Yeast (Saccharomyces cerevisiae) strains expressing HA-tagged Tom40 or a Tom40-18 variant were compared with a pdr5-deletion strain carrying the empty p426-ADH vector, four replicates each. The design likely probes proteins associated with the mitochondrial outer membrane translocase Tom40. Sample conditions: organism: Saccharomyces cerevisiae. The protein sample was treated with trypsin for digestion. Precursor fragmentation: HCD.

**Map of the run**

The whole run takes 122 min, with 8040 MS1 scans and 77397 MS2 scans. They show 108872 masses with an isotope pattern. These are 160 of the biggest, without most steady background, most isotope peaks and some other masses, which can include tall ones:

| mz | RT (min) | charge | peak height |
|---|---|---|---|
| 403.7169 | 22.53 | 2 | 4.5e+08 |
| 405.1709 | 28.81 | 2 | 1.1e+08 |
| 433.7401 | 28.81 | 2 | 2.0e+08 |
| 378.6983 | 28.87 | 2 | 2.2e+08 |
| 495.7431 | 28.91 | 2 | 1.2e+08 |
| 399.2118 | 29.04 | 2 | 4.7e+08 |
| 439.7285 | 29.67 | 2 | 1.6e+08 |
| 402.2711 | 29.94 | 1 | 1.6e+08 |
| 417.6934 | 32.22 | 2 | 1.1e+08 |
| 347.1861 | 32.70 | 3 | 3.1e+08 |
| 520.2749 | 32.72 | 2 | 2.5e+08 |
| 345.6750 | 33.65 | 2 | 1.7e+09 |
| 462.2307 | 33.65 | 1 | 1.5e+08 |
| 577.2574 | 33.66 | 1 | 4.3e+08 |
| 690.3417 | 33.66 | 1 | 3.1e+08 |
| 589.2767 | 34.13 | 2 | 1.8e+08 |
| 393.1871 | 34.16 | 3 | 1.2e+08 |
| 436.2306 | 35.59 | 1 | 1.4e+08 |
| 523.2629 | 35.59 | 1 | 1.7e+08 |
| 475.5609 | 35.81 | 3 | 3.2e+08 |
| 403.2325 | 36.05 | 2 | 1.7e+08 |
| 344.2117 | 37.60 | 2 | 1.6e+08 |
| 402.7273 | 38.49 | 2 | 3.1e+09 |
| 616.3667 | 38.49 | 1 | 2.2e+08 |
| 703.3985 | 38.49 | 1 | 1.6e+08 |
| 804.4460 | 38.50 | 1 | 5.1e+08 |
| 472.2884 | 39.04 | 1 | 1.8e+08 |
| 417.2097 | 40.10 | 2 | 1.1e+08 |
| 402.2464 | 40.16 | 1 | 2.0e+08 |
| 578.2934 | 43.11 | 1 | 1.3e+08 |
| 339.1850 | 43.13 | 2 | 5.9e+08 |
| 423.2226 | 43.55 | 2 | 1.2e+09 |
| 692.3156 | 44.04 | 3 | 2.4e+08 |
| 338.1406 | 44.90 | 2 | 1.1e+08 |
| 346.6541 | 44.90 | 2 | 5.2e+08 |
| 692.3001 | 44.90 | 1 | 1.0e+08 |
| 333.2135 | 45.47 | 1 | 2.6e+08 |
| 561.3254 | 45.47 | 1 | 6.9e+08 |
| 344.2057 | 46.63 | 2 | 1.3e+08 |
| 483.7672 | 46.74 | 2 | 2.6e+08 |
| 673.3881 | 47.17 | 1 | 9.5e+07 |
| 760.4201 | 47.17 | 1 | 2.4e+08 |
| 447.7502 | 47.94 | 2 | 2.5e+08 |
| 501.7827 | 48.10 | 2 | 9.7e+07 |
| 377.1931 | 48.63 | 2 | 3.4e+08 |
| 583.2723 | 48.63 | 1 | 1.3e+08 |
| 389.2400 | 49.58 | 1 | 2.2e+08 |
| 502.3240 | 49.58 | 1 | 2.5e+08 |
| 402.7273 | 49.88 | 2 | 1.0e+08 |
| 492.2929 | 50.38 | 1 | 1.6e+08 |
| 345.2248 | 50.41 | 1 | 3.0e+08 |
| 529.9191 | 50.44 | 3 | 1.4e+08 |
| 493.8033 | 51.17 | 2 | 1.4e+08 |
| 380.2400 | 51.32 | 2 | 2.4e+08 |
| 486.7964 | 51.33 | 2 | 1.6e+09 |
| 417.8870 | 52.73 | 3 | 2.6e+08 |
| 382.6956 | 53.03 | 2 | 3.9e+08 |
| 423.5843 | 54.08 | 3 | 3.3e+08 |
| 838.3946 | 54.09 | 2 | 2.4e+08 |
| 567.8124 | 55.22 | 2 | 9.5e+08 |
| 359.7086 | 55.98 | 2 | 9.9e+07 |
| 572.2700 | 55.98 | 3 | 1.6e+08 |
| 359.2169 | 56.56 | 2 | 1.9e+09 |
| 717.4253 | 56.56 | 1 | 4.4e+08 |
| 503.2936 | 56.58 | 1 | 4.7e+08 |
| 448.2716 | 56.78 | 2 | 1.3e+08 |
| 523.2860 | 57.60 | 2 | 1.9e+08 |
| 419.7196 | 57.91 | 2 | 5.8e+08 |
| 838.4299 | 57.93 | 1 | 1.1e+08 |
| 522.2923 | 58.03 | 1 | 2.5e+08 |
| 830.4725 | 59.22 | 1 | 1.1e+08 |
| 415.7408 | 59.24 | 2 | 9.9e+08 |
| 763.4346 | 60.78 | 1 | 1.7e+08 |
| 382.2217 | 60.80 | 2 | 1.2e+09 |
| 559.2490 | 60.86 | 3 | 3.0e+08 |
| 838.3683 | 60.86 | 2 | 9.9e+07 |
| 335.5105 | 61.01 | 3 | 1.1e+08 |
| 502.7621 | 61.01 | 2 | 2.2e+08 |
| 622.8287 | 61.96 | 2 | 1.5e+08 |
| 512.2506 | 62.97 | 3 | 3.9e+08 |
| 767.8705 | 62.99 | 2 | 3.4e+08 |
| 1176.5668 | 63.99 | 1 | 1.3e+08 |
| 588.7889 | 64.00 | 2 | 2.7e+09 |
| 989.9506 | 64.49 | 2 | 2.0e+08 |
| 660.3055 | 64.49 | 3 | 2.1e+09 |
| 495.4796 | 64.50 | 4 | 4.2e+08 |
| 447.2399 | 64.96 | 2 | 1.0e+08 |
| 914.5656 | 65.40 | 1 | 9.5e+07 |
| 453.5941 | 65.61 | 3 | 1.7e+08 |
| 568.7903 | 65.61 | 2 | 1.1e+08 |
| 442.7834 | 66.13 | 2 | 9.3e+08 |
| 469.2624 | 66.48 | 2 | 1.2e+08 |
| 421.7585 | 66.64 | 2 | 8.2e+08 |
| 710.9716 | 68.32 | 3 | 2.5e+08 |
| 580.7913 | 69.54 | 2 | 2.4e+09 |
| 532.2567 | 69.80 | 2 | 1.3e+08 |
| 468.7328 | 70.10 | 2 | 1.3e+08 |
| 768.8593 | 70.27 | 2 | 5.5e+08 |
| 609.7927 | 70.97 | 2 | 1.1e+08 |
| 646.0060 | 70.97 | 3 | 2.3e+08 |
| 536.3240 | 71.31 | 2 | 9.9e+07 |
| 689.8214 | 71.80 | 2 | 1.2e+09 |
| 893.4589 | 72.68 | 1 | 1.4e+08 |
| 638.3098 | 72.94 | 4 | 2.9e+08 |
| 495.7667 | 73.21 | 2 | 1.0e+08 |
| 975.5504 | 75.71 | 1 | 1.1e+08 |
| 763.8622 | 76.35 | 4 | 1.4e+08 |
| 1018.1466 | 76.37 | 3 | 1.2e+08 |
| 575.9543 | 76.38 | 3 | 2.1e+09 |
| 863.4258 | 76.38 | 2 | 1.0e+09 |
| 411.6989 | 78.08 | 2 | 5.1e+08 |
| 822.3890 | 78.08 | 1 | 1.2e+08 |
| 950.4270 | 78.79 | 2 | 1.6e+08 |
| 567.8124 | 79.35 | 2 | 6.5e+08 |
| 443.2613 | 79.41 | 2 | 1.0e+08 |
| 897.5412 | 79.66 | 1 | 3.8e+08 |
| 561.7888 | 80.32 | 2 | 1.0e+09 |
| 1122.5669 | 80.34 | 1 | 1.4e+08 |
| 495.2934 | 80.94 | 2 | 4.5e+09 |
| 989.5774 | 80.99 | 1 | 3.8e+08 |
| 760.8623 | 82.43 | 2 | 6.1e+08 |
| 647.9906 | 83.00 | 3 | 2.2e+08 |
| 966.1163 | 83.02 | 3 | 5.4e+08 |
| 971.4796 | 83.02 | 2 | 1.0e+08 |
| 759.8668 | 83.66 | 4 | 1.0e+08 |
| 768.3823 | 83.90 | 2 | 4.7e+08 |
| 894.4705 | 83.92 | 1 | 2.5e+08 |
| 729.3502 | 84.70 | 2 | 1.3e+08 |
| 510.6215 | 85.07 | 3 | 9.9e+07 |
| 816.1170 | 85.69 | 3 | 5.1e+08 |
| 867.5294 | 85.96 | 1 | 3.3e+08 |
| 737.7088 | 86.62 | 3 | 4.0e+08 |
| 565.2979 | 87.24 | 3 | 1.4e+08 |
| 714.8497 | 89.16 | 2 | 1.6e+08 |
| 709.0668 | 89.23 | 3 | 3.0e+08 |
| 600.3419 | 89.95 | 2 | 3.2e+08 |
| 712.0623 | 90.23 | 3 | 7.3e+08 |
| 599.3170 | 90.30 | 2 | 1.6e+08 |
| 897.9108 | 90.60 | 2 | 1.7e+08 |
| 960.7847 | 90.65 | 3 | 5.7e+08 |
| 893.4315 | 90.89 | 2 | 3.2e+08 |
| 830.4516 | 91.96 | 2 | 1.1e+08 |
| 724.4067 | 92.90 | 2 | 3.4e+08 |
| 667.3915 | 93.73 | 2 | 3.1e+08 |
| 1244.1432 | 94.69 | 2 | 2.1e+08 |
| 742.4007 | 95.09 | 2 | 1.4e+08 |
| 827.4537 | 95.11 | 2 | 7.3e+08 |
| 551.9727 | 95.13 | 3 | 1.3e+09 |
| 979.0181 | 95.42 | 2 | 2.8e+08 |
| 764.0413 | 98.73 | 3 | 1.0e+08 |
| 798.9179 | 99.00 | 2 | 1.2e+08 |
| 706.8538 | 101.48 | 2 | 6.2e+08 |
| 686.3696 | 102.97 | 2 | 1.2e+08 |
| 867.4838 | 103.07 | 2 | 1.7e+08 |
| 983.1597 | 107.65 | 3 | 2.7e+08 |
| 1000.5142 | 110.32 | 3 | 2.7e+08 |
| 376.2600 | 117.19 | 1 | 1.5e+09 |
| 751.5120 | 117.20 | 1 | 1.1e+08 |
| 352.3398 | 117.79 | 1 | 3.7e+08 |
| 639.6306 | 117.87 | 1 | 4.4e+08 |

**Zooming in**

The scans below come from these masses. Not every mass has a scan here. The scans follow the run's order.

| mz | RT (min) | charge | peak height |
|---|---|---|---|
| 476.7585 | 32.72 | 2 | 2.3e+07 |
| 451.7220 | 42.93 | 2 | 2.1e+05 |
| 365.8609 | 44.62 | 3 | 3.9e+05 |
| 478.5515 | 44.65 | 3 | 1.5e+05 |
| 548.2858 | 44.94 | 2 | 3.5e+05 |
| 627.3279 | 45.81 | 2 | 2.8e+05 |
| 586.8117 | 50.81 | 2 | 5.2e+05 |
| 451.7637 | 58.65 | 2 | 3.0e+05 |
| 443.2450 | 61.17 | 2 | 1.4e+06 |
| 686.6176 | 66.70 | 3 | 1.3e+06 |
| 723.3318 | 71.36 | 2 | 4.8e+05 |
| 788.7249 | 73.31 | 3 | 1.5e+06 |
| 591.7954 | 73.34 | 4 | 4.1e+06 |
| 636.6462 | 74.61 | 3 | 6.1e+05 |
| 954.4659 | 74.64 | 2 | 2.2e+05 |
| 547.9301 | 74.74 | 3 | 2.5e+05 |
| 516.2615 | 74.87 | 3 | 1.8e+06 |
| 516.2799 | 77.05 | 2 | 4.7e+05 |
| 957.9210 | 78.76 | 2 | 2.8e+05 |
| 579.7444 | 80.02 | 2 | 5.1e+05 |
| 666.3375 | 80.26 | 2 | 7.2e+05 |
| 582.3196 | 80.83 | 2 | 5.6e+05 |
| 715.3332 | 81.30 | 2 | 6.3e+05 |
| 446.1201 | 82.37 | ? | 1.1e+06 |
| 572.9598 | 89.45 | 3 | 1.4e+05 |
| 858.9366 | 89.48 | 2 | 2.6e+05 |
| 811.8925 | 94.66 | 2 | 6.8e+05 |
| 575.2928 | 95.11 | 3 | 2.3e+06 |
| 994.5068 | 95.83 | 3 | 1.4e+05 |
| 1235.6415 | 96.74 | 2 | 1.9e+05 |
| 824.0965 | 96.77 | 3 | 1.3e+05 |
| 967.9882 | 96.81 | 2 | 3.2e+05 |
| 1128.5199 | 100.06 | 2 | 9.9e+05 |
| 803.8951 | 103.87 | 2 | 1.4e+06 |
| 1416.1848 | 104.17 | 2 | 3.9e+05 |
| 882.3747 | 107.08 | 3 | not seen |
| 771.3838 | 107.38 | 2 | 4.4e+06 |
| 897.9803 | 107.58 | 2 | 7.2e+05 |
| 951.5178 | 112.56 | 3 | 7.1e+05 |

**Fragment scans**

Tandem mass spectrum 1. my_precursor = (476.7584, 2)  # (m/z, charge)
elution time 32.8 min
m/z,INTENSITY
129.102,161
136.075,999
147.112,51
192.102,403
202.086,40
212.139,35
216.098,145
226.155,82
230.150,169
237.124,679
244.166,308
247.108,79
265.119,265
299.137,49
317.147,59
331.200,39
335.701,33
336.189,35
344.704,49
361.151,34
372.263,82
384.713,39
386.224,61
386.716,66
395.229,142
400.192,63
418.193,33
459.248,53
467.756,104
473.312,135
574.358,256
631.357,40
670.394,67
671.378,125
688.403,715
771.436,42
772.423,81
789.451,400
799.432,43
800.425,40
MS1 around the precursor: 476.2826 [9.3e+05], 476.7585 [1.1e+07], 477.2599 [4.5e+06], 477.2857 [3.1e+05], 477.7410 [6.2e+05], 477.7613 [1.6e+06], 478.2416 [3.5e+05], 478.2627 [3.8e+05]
Plausible peptides: {"YTNTTKPK": 0.99}
Fragment matches: immonium Y at 136.08, y6 at 688.40, a2 at 237.12, y7 at 789.45, y2 at 244.17, b2 at 265.12, y5 at 574.36, internal TK at 230.15, y1-18 at 129.10, internal TN at 216.10, y7^2 at 395.23, y4 at 473.31, y6-17 at 671.38, precursor-18^2 at 467.76, y2-18 at 226.16, y3 at 372.26, y7-17 at 772.42, b2-18 at 247.11, y6-18 at 670.39, y7-17^2 at 386.72, y7-18^2 at 386.22, internal TNT at 317.15, y1 at 147.11, y6^2 at 344.70, internal TNT-18 at 299.14, y7-18 at 771.44, internal TTK at 331.20, y6-17^2 at 336.19, internal TK-18 at 212.14, b3-18 at 361.15, y6-18^2 at 335.70, internal TNTT at 418.19

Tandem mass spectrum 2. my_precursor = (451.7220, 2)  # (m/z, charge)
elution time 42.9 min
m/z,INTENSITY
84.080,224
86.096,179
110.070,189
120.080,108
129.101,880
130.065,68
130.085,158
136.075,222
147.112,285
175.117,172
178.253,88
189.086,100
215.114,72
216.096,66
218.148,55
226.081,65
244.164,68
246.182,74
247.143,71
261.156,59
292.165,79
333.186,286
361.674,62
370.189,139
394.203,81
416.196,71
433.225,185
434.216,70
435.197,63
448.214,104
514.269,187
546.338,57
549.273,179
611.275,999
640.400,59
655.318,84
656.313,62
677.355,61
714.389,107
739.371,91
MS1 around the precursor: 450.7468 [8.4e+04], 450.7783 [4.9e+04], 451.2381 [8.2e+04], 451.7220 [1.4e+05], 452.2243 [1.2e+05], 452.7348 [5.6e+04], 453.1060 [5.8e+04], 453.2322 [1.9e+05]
Plausible peptides: {"YKYN[Deamidated]GTR": 0.99}
Fragment matches: y5 at 611.28, y3 at 333.19, immonium K-17 at 84.08, immonium Y at 136.08, y1 at 175.12, y6^2 at 370.19, y4 at 448.21, y6 at 739.37, b2 at 292.17, y4-17^2 at 216.10, y6-17^2 at 361.67

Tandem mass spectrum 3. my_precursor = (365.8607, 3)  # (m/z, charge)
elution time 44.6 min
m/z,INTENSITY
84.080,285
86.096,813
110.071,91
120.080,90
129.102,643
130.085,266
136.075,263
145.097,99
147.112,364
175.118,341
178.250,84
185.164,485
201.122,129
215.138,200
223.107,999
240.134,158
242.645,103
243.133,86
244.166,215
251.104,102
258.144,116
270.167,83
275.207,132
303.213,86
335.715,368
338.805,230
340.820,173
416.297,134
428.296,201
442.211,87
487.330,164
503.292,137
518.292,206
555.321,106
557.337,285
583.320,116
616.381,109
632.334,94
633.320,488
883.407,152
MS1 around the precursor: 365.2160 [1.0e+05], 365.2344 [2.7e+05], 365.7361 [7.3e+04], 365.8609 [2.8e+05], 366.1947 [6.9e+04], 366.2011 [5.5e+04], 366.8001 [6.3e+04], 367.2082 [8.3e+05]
Plausible peptides: {"LVSYDNEKK": 0.99}
Fragment matches: immonium L/I at 86.10, y1-18 at 129.10, y5 at 633.32, a2 at 185.16, y1 at 147.11, immonium K-17 at 84.08, y1-17 at 130.09, immonium Y at 136.08, y4 at 518.29, y7 at 883.41, y2 at 275.21, y7^2 at 442.21

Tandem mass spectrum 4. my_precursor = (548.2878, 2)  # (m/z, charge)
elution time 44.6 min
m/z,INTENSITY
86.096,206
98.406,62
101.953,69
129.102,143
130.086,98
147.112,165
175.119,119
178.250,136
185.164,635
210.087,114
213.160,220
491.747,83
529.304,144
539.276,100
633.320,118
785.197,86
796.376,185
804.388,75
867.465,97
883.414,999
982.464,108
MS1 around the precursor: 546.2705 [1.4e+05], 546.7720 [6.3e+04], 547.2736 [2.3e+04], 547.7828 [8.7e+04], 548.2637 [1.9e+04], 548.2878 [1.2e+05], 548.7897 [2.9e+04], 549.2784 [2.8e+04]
Same neutral mass as scan 3, at another charge and at about the same time. Shared peaks include scan 3's y1, y5 and y7.
Plausible peptides: {"LVSYDNEKK": 0.99}
Fragment matches: y7 at 883.41, a2 at 185.16, b2 at 213.16, immonium L/I at 86.10, y6 at 796.38, y1 at 147.11, y1-18 at 129.10, y5 at 633.32, precursor-18^2 at 539.28, y1-17 at 130.09, y8^2 at 491.75

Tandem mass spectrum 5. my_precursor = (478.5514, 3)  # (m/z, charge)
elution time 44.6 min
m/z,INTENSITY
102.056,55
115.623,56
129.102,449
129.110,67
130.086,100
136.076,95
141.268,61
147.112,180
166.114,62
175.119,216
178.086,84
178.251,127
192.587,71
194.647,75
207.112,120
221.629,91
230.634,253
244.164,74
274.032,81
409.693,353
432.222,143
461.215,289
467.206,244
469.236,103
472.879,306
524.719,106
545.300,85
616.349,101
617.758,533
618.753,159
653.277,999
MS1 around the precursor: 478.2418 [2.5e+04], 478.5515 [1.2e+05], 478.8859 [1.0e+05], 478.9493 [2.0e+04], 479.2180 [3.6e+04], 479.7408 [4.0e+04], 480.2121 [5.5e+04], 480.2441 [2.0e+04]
Plausible peptides: {"KAWDDNEDERR": 0.99}
Fragment matches: y10^2 at 653.28, y9^2 at 617.76, y6^2 at 409.69, precursor-17^3 at 472.88, y3^2 at 230.63, y7^2 at 467.21, y1 at 175.12, y8^2 at 524.72, y3-18^2 at 221.63, y2^2 at 166.11, immonium E at 102.06

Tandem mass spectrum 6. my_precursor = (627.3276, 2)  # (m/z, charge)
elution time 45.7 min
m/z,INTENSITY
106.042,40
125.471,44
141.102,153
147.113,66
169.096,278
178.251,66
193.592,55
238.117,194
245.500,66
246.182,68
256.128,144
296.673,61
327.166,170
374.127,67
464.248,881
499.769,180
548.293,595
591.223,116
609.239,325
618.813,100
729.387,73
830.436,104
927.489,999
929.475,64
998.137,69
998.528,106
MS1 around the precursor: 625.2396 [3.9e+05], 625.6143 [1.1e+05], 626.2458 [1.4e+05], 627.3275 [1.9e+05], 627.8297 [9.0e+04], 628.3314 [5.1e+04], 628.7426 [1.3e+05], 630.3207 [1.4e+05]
Plausible peptides: {"ASPAPTGSHSLTK": 0.99}
Fragment matches: y9 at 927.49, y9^2 at 464.25, y11^2 at 548.29, internal PA at 169.10, b3-18 at 238.12, y10^2 at 499.77, b4 at 327.17, internal PA-28 at 141.10, b3 at 256.13, y10 at 998.53, y8 at 830.44, precursor-17^2 at 618.81, y7 at 729.39, y1 at 147.11

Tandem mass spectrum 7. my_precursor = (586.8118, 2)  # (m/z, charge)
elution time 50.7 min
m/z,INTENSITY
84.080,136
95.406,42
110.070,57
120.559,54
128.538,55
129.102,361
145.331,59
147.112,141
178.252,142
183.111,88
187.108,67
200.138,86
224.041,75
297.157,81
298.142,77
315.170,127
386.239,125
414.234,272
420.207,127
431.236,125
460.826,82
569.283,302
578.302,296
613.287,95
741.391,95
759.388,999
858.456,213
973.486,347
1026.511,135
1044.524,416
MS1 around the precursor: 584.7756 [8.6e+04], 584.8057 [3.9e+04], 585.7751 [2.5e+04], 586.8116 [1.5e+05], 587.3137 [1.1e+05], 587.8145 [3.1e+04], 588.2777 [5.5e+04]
Plausible peptides: {"KADVPLESADK": 0.99}
Fragment matches: y7 at 759.39, y10 at 1044.52, y1-18 at 129.10, y9 at 973.49, precursor-17^2 at 578.30, b4 at 414.23, y8 at 858.46, y1 at 147.11, immonium K-17 at 84.08, b10 at 1026.51, b3 at 315.17, y4 at 420.21, a4 at 386.24, internal PLESAD at 613.29, b2-17 at 183.11, b2 at 200.14, b3-18 at 297.16, b3-17 at 298.14

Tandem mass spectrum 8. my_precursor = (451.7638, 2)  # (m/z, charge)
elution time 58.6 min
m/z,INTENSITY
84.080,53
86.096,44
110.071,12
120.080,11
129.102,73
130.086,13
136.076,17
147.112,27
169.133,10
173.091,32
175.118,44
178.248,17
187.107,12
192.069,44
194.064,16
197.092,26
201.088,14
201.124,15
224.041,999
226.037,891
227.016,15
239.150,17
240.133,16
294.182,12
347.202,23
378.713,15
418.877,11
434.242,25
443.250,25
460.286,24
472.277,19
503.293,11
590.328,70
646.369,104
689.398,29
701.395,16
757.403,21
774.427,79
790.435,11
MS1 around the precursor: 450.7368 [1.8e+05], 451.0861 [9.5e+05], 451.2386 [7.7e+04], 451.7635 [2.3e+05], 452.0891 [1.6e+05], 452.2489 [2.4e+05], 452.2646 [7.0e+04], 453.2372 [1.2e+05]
Plausible peptides: {"KQWLTAR": 0.90}
Fragment matches: y5 at 646.37, y6 at 774.43, immonium K-17 at 84.08, immonium L/I at 86.10, y1 at 175.12, precursor-17^2 at 443.25, y4 at 460.29, y3 at 347.20, y6-17 at 757.40, b2-18 at 239.15, b2-17 at 240.13, y6-18^2 at 378.71

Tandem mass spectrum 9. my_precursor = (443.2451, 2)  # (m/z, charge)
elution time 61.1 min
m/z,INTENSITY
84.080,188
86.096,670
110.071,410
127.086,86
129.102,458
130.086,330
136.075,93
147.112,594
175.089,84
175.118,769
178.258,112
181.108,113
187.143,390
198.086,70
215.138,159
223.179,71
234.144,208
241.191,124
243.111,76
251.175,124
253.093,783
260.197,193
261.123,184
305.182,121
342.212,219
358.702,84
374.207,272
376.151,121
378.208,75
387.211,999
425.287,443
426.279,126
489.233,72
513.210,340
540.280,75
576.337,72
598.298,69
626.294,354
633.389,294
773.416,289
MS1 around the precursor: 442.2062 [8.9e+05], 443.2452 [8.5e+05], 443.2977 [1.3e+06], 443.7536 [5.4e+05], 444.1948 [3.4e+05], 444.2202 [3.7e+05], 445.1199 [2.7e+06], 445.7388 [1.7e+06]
Plausible peptides: {"HDPYLLK": 0.90}
Fragment matches: b2 at 253.09, immonium L/I at 86.10, y1 at 147.11, y1-18 at 129.10, immonium H at 110.07, b5 at 626.29, b4 at 513.21, y1-17 at 130.09, y5 at 633.39, internal PYL at 374.21, y2 at 260.20, immonium K-17 at 84.08, internal DPY at 376.15, immonium Y at 136.08, internal DPYL at 489.23, a5 at 598.30

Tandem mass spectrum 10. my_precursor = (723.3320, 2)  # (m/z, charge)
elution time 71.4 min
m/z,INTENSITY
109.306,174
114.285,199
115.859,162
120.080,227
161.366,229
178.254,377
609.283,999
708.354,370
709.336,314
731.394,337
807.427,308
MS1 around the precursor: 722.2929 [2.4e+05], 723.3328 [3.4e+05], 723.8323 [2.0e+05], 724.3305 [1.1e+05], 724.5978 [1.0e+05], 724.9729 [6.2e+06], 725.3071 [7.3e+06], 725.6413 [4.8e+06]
Plausible peptides: {"FENM[+15.9949]TVVPYC[+71.0371]R": 0.90}
Fragment matches: y4 at 609.28, y5 at 708.35, y6 at 807.43, immonium F at 120.08

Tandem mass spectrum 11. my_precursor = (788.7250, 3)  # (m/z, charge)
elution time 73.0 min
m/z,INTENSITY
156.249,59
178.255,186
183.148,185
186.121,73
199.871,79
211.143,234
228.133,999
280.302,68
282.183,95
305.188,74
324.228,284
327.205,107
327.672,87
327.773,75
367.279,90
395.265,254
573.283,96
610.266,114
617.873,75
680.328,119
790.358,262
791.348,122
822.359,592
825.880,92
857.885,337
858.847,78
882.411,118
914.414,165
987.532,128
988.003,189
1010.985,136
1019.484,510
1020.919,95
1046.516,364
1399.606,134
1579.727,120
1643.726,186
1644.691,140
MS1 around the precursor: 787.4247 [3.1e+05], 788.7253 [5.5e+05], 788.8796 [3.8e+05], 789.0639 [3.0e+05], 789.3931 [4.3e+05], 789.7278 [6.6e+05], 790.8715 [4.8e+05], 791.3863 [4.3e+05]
Plausible peptides: {"LNVPLLAPM[Oxidation]SQSNTHESSHASK": 0.90}
Fragment matches: b2 at 228.13, y15^2 at 822.36, y19^2 at 1019.48, y16^2 at 857.89, internal PLL at 324.23, y15-64^2 at 790.36, internal PLLA at 395.27, internal PL at 211.14, y15 at 1643.73, internal PL-28 at 183.15, y17^2 at 914.41, y19-17^2 at 1010.99, y13 at 1399.61, y8 at 882.41, b3 at 327.21, internal LAP at 282.18, y16-64^2 at 825.88, y3 at 305.19

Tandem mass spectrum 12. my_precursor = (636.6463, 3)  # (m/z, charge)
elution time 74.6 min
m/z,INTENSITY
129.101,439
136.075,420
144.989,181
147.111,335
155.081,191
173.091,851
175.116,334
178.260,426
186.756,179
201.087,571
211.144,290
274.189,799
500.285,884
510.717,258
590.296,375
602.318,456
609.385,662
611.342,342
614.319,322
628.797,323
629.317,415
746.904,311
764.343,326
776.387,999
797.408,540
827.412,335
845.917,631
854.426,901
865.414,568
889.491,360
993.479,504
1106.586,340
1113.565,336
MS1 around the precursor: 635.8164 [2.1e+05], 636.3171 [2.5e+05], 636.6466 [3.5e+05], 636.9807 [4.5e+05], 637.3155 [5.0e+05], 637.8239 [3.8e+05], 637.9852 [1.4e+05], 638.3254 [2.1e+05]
Plausible peptides: {"AENTELHSHIFEPEVR": 0.99}
Fragment matches: y6 at 776.39, y14^2 at 854.43, y4 at 500.29, a2 at 173.09, y2 at 274.19, y14-17^2 at 845.92, b2 at 201.09, y13^2 at 797.41, y5 at 629.32, y7 at 889.49, y9 at 1113.57, y1 at 175.12

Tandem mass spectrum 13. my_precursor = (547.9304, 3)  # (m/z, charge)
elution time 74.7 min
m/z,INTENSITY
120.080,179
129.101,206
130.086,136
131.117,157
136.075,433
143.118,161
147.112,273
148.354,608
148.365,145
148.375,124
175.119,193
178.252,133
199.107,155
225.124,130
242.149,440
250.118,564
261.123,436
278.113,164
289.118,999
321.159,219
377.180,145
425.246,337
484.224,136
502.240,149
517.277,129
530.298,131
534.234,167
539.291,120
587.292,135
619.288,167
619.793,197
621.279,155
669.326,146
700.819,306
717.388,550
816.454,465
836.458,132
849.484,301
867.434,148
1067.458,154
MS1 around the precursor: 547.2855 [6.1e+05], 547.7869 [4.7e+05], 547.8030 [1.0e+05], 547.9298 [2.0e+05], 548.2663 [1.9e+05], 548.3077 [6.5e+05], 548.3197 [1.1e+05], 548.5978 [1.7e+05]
Plausible peptides: {"LQYGLGM[+15.9949]EIHYC[+71.0371]K": 0.90}
Fragment matches: b2 at 242.15, immonium Y at 136.08, y11^2 at 700.82, y1 at 147.11, y2 at 321.16, y1-18 at 129.10, y10^2+i at 619.79, y8^2 at 534.23, y10^2 at 619.29, y4 at 621.28, y8 at 1067.46, y1-17 at 130.09, y3 at 484.22, y10-64^2 at 587.29, b2-17 at 225.12

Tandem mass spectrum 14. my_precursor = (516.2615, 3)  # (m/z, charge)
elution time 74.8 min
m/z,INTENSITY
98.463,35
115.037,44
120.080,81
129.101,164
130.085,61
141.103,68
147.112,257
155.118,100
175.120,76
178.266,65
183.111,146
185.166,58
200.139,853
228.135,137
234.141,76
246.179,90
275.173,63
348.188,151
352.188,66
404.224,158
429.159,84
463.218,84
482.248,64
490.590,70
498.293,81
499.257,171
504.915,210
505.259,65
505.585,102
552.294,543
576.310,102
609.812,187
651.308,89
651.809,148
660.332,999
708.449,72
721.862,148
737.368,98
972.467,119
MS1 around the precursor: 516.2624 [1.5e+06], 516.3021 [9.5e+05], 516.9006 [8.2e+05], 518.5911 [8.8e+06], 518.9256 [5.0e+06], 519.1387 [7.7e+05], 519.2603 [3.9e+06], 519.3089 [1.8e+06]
Plausible peptides: {"NITDLREEIDNSK": 0.99}
Fragment matches: y11^2 at 660.33, a2 at 200.14, y9^2 at 552.29, y1 at 147.11, y10^2 at 609.81, y3 at 348.19, y11-17^2 at 651.81, b2 at 228.14, y8-18 at 972.47, y5 at 576.31, y11-18^2 at 651.31, y4 at 463.22, y2 at 234.14, y1-17 at 130.09

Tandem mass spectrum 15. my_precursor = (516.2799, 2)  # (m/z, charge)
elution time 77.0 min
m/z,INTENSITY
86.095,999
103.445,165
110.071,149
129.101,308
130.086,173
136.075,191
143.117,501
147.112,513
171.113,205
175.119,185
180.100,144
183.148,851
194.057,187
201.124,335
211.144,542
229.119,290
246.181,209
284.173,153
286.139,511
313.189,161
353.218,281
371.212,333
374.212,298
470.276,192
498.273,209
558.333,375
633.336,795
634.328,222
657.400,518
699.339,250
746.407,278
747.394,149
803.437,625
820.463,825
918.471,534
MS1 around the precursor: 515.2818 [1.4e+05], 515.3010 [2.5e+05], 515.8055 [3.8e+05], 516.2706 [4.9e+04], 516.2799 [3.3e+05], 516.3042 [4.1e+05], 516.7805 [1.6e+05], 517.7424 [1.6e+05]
Plausible peptides: {"LDGIYVSHK": 0.99}
Fragment matches: immonium L/I at 86.10, y5 at 633.34, y7 at 803.44, y8 at 918.47, y1 at 147.11, b3 at 286.14, internal GI-28 at 143.12, a2 at 201.12, y1-18 at 129.10, b2 at 229.12, y6 at 746.41, internal GI at 171.11, y4 at 470.28, immonium Y at 136.08, y1-17 at 130.09, y2 at 284.17, immonium H at 110.07

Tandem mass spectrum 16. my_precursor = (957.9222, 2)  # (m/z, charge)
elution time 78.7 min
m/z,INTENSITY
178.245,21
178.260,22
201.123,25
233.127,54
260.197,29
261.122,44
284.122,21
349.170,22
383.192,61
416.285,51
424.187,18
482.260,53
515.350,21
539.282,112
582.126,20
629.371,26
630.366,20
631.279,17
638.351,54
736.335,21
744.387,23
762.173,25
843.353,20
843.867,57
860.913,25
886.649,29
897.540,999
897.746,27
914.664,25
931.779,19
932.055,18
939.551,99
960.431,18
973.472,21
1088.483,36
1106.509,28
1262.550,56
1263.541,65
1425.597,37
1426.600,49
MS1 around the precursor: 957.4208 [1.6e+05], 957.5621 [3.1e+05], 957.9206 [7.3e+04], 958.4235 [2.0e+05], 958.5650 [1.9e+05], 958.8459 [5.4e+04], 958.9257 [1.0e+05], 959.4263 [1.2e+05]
Plausible peptides: {"EVPYYC[+71.0371]DNDDNNIIR picked at isotope +1": 0.90}
Fragment matches: y10 at 1262.55, y11+i at 1426.60, y11 at 1425.60, y9 at 1088.48, y5 at 629.37, a2 at 201.12, y6 at 744.39, y8 at 973.47, y13^2 at 843.35

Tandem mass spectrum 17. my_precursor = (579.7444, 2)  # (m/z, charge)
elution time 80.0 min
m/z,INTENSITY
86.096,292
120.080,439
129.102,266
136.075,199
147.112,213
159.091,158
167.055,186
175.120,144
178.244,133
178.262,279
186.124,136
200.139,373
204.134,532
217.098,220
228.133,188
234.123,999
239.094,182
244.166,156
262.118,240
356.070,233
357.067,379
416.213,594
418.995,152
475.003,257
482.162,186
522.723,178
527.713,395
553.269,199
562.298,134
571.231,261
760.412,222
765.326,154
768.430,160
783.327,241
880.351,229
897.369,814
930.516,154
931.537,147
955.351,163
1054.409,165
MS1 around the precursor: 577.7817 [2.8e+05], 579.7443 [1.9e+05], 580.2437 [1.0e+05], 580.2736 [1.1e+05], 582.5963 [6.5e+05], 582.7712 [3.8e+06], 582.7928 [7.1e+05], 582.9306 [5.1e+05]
Plausible peptides: {"NFNDDHPDGK": 0.99}
Fragment matches: a2 at 234.12, y8 at 897.37, y4 at 416.21, y2 at 204.13, immonium F at 120.08, y1-18 at 129.10, precursor-17^2 at 571.23, y7 at 783.33, b2 at 262.12, y8-17 at 880.35, y1 at 147.11, y5 at 553.27, internal NDDH at 482.16, y9^2 at 522.72, b8 at 955.35, y2-18 at 186.12

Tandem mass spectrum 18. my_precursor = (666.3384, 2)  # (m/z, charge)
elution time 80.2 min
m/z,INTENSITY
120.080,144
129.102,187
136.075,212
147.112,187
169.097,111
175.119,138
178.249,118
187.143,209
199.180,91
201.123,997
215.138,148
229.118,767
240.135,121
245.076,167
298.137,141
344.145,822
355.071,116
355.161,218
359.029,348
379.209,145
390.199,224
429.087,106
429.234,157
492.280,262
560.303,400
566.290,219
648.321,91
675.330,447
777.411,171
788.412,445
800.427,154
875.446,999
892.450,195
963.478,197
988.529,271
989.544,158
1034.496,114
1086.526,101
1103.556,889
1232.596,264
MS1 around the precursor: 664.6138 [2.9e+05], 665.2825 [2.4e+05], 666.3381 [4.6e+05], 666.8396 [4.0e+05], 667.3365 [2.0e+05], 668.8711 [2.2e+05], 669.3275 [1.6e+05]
Plausible peptides: {"VEDLSLDGLNEK": 0.99}
Fragment matches: y8 at 875.45, a2 at 201.12, y10 at 1103.56, b3 at 344.15, b2 at 229.12, y6 at 675.33, y7 at 788.41, y5 at 560.30, y9 at 988.53, y11 at 1232.60, y3 at 390.20, y1-18 at 129.10, y1 at 147.11, internal ED at 245.08, internal DLSL at 429.23, y10-17 at 1086.53

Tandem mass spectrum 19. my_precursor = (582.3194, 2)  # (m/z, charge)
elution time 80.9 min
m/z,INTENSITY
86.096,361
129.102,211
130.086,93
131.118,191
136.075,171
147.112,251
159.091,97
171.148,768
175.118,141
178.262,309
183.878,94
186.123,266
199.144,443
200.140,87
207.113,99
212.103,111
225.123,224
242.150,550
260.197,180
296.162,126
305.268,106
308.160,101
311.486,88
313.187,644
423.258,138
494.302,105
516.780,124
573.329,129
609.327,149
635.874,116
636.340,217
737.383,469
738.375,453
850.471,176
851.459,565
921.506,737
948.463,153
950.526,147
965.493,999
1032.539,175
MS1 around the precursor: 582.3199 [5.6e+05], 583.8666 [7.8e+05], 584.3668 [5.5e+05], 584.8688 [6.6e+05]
Plausible peptides: {"VVNLEDAYIK": 0.99}
Fragment matches: y8 at 965.49, a2 at 171.15, b3 at 313.19, y7 at 851.46, y6 at 738.38, b2 at 199.14, immonium L/I at 86.10, y1 at 147.11, y1-18 at 129.10, y2 at 260.20, immonium Y at 136.08, y8-17 at 948.46, y5 at 609.33, y3 at 423.26, b3-17 at 296.16, y4 at 494.30, y1-17 at 130.09

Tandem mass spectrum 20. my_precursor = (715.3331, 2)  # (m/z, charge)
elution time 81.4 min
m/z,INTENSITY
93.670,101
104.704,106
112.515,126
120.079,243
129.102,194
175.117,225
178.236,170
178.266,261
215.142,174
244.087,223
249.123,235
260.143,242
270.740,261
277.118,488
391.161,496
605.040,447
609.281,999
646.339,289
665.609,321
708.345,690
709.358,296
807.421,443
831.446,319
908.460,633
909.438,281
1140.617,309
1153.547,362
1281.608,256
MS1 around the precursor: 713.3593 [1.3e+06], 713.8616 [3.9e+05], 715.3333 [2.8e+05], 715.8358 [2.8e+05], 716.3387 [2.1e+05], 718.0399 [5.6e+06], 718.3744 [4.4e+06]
Compared with scan 10, the neutral mass is about 16.00 Da lighter. The peaks in common include that scan's y4, y5 and y6.
Plausible peptides: {"FENMTVVPYC[+71.0371]R": 0.90}
Fragment matches: y4 at 609.28, y5 at 708.35, y7 at 908.46, b3 at 391.16, b2 at 277.12, y6 at 807.42, y9 at 1153.55, immonium F at 120.08, a2 at 249.12, y1 at 175.12

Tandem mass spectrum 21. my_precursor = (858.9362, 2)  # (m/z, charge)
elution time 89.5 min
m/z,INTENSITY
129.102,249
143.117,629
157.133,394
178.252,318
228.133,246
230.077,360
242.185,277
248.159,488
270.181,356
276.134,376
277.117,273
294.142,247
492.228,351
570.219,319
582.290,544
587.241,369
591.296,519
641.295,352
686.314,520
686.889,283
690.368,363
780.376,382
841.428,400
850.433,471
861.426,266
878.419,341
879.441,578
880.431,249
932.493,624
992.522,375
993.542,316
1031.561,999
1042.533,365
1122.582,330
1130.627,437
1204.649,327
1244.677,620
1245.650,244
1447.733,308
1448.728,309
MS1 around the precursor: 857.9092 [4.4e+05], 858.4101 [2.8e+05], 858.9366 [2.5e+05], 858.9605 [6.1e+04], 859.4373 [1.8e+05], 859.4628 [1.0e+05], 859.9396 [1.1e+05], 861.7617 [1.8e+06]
Plausible peptides: {"NDDKNVVEIVVEDTK": 0.99}
Fragment matches: y9 at 1031.56, y8 at 932.49, y11 at 1244.68, b6 at 686.31, y5 at 591.30, y2 at 248.16, precursor-17^2 at 850.43, y10 at 1130.63, b5 at 587.24, y6 at 690.37, b2 at 230.08, y4 at 492.23, b5-17 at 570.22, y12^2 at 686.89, y1-18 at 129.10

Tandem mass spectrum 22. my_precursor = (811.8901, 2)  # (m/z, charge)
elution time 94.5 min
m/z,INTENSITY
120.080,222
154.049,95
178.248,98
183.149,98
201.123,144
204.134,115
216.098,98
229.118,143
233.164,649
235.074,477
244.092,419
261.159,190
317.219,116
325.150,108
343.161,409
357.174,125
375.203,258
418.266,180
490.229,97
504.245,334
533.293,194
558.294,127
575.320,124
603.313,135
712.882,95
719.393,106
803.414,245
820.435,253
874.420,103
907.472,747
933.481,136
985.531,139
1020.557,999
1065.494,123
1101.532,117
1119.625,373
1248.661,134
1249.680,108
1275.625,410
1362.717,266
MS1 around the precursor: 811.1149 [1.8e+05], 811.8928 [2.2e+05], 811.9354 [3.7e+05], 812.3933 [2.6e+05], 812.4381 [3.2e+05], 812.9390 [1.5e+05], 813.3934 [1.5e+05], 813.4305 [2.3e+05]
Plausible peptides: {"SM[Oxidation]IPLADMLNADTSK": 0.60}
Fragment matches: b2 at 235.07, y12 at 1275.63, b5 at 558.29, y10 at 1065.49
Apparently also in the isolation window: FINEVLSTSVDTLGK (2+, m/z 811.94): y2 at 204.13, b2 at 261.16, y3 at 317.22, b3 at 375.20, y4 at 418.27, b4 at 504.25, y5 at 533.29, b5 at 603.31, y7 at 719.39, y9 at 907.47, y10 at 1020.56, y11 at 1119.63, y12 at 1248.66, y13 at 1362.72

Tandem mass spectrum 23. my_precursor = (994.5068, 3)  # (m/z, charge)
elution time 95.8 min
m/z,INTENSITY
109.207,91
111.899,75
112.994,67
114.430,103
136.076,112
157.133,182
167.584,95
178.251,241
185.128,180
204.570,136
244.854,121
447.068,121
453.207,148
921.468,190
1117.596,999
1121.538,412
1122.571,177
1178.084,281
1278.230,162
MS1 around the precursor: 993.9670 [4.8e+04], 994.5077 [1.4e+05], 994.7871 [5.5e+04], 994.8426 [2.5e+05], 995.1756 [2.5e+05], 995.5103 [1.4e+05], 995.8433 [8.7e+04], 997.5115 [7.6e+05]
Plausible peptides: {"AISLNQLC[+71.0371]SDELSQYKPVYSPQLSAR": 0.60}
Fragment matches: y10 at 1117.60, y19^2 at 1121.54, y20^2 at 1178.08, y8 at 921.47, a2 at 157.13, b2 at 185.13, immonium Y at 136.08

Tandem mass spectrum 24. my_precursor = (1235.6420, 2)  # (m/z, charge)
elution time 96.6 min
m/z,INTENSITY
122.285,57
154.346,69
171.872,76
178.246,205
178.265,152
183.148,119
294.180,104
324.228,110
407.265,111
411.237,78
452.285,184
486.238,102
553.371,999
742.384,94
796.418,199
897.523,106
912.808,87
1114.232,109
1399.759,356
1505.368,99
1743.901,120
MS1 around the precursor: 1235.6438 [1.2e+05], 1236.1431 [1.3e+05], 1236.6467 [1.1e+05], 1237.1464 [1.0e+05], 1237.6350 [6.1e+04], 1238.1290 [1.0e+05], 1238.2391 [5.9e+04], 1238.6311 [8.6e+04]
Plausible peptides: {"C[+71.0371]TPLLQSEQPEYIAC[+71.0371]VPPVIK": 0.90}
Fragment matches: y5 at 553.37, y12 at 1399.76, internal PLLQ at 452.29, y15 at 1743.90, internal PPVI at 407.27, internal PLL at 324.23, y8 at 897.52, internal VPP at 294.18, b4 at 486.24

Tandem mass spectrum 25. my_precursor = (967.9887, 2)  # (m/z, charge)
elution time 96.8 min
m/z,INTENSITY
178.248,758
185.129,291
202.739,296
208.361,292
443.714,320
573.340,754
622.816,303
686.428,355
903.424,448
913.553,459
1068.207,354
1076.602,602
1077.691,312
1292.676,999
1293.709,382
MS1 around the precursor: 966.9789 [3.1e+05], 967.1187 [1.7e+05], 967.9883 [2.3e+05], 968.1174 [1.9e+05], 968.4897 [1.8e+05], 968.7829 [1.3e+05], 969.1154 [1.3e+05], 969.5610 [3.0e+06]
Plausible peptides: {"EVDADISEYNILPSTIR": 0.90}
Fragment matches: y11 at 1292.68, y5 at 573.34, y9 at 1076.60, y8 at 913.55, y6 at 686.43

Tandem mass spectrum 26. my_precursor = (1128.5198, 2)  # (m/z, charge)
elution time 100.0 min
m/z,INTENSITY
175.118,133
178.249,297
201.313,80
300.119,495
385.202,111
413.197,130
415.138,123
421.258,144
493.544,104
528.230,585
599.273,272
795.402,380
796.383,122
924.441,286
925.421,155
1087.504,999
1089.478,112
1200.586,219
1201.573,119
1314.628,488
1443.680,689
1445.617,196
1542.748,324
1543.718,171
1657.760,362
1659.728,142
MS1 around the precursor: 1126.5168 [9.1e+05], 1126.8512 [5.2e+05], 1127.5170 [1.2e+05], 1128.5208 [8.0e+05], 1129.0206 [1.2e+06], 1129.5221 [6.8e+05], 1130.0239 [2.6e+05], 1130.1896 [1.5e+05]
Plausible peptides: {"ADPSDLDVENIYETSGEFVR": 0.99}
Fragment matches: y9 at 1087.50, y12 at 1443.68, internal PSDLD at 528.23, internal DPS at 300.12, y11 at 1314.63, y7 at 795.40, y14 at 1657.76, y13 at 1542.75, y8 at 924.44, b6 at 599.27, y10 at 1200.59, y3 at 421.26, y1 at 175.12

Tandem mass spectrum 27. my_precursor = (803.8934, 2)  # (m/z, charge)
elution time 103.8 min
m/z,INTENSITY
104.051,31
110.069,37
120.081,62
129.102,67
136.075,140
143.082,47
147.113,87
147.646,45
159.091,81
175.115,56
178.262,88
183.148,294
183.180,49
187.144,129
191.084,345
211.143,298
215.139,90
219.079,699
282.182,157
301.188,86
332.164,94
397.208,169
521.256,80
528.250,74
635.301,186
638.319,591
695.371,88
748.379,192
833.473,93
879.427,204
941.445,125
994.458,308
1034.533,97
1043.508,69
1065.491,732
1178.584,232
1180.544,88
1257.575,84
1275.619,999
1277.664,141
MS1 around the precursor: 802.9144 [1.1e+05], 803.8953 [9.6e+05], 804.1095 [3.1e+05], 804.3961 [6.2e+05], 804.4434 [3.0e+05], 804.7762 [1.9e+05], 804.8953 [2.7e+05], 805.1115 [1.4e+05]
Plausible peptides: {"SMIPLADMLNADTSK": 0.99}
Fragment matches: y12 at 1275.62, y10 at 1065.49, b2 at 219.08, y12^2 at 638.32, a2 at 191.08, y9 at 994.46, internal IP at 211.14, internal IP-28 at 183.15, y11 at 1178.58, y8 at 879.43, y7 at 748.38, y6 at 635.30, internal PLAD at 397.21, internal PLA at 282.18, b3 at 332.16, y1 at 147.11, y5 at 521.26, internal PLADM at 528.25, y1-18 at 129.10, immonium M at 104.05

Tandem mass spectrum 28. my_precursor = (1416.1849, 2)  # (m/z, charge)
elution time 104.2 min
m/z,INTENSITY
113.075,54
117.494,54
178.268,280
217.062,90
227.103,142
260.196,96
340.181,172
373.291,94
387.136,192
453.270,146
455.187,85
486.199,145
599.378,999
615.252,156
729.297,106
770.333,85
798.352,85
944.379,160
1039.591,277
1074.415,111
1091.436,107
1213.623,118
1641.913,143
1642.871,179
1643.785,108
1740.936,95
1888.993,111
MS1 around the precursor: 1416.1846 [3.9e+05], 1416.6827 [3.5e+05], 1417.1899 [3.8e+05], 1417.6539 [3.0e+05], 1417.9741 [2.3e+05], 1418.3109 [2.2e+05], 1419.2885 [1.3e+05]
Plausible peptides: {"C[+71.0371]PDVENSQFVVQSNC[+71.0371]PETIPEILK": 0.90}
Fragment matches: y5 at 599.38, y9 at 1039.59, b3 at 387.14, b8 at 944.38, b5 at 615.25, internal IPEI at 453.27, b4 at 486.20, internal PE at 227.10, b9-17 at 1074.42, b9 at 1091.44, b6 at 729.30, y2 at 260.20, y15 at 1740.94

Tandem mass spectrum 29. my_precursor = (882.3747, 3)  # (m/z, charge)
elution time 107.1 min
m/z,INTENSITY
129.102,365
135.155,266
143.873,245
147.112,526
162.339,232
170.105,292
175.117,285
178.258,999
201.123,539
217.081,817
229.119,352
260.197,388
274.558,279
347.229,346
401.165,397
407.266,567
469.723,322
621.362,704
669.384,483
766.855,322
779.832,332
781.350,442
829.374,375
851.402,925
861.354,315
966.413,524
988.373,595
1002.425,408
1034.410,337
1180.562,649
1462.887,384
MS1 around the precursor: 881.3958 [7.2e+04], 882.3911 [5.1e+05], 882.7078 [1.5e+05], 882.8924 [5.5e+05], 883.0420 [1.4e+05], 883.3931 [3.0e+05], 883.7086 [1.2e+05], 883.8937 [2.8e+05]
Plausible peptides: unassigned

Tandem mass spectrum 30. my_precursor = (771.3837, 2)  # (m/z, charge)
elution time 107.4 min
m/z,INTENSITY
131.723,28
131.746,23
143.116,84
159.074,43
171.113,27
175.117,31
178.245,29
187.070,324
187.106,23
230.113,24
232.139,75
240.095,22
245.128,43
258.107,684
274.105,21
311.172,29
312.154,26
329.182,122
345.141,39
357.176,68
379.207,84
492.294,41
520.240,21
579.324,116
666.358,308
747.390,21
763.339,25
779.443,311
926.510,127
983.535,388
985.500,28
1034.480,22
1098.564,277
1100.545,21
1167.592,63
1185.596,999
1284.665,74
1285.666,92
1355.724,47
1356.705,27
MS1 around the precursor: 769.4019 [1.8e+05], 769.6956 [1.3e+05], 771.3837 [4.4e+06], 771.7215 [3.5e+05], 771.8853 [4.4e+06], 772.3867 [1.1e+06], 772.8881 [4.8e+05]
Plausible peptides: {"GEAVSDGFLSSLFGR": 0.99}
Fragment matches: y11 at 1185.60, b3 at 258.11, y9 at 983.54, b2 at 187.07, y7 at 779.44, y6 at 666.36, y10 at 1098.56, y8 at 926.51, a4 at 329.18, y5 at 579.32, y12+i at 1285.67, y3 at 379.21, y2 at 232.14, y12 at 1284.67, b4 at 357.18, y11-18 at 1167.59, a2 at 159.07, y4 at 492.29, y1 at 175.12, internal AV at 171.11, b8 at 763.34, a3 at 230.11, internal VS at 187.11, b3-18 at 240.10

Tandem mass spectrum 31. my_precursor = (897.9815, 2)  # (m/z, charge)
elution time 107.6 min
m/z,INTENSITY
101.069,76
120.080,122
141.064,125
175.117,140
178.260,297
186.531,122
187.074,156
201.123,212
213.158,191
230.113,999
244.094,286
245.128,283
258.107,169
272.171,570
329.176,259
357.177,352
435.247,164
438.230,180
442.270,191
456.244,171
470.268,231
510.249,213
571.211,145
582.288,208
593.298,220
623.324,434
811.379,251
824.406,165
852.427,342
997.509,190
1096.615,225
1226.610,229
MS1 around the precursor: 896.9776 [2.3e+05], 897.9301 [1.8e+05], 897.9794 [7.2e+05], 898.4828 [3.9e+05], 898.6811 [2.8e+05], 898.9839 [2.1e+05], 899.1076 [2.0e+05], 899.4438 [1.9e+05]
Plausible peptides: {"GADILVFNIPHQFLPN": 0.75}
Fragment matches: y2 at 230.11, b4 at 357.18, y7 at 852.43, b3 at 244.09, b5 at 470.27, y10 at 1226.61, internal PHQF at 510.25, immonium F at 120.08, a2 at 101.07

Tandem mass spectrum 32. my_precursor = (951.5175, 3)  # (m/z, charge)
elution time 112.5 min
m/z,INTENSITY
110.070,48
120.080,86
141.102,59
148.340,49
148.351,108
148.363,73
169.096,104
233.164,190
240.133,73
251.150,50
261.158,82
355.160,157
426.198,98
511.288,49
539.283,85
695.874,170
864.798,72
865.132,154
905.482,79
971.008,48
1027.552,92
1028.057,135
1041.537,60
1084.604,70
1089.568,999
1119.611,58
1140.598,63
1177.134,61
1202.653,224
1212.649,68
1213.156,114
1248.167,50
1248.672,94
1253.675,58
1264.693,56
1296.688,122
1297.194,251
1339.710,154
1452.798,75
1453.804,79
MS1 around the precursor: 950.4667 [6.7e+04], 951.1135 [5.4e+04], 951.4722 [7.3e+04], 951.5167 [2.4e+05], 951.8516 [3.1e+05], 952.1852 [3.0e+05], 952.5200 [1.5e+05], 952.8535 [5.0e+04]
Plausible peptides: {"FLPAADALLEM[Oxidation]IVLHLPSPVTAQAYR": 0.90}
Fragment matches: y10 at 1089.57, y24^2+i at 1297.19, y11 at 1202.65, a2 at 233.16, internal PAAD at 355.16, y24^3+i at 865.13, y12 at 1339.71, y18^2+i at 1028.06, y24^2 at 1296.69, y22^2+i at 1213.16, internal PA at 169.10, internal PAADA at 426.20, y23^2+i at 1248.67, y18^2 at 1027.55, immonium F at 120.08, internal PAADAL at 539.28, b2 at 261.16, y8 at 905.48, y13+i at 1453.80, y13 at 1452.80, internal PAA at 240.13, y24^3 at 864.80, y22^2 at 1212.65, y21^2 at 1177.13, internal PA-28 at 141.10, y20^2 at 1119.61, y24-64^2 at 1264.69, internal LH at 251.15, y23^2 at 1248.17, immonium H at 110.07, y17^2 at 971.01

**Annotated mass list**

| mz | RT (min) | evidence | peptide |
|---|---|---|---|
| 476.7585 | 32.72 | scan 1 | YTNTTKPK |
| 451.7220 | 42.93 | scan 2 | YKYN[Deamidated]GTR |
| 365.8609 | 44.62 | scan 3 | LVSYDNEKK |
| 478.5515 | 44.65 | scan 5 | KAWDDNEDERR |
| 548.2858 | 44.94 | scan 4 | LVSYDNEKK |
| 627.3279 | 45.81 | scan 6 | ASPAPTGSHSLTK |
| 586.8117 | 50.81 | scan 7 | KADVPLESADK |
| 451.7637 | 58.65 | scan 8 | KQWLTAR |
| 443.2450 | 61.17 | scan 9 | HDPYLLK |
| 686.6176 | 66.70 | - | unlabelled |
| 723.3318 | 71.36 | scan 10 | FENM[+15.9949]TVVPYC[+71.0371]R |
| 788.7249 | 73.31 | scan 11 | LNVPLLAPM[Oxidation]SQSNTHESSHASK |
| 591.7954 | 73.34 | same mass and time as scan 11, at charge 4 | LNVPLLAPM[Oxidation]SQSNTHESSHASK |
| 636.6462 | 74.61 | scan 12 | AENTELHSHIFEPEVR |
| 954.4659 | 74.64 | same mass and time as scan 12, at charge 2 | AENTELHSHIFEPEVR |
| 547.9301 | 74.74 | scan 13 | LQYGLGM[+15.9949]EIHYC[+71.0371]K |
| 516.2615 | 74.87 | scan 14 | NITDLREEIDNSK |
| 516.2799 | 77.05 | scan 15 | LDGIYVSHK |
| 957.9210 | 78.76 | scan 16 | EVPYYC[+71.0371]DNDDNNIIR picked at isotope +1 |
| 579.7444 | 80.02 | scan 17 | NFNDDHPDGK |
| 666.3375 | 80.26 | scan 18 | VEDLSLDGLNEK |
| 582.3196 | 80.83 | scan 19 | VVNLEDAYIK |
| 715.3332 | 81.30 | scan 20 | FENMTVVPYC[+71.0371]R |
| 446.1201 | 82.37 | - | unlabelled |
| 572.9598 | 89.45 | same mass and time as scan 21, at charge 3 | NDDKNVVEIVVEDTK |
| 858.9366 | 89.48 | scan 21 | NDDKNVVEIVVEDTK |
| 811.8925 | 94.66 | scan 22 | SM[Oxidation]IPLADMLNADTSK (uncertain) |
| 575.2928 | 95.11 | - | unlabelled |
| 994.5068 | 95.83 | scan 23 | AISLNQLC[+71.0371]SDELSQYKPVYSPQLSAR (uncertain) |
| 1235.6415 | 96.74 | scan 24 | C[+71.0371]TPLLQSEQPEYIAC[+71.0371]VPPVIK |
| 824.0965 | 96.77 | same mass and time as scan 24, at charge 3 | C[+71.0371]TPLLQSEQPEYIAC[+71.0371]VPPVIK |
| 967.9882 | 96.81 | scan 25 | EVDADISEYNILPSTIR |
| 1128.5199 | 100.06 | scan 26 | ADPSDLDVENIYETSGEFVR |
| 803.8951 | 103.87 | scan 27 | SMIPLADMLNADTSK |
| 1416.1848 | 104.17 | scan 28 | C[+71.0371]PDVENSQFVVQSNC[+71.0371]PETIPEILK |
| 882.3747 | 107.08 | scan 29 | unlabelled |
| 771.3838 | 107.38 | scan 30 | GEAVSDGFLSSLFGR |
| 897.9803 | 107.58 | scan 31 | GADILVFNIPHQFLPN (uncertain) |
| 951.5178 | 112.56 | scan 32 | FLPAADALLEM[Oxidation]IVLHLPSPVTAQAYR |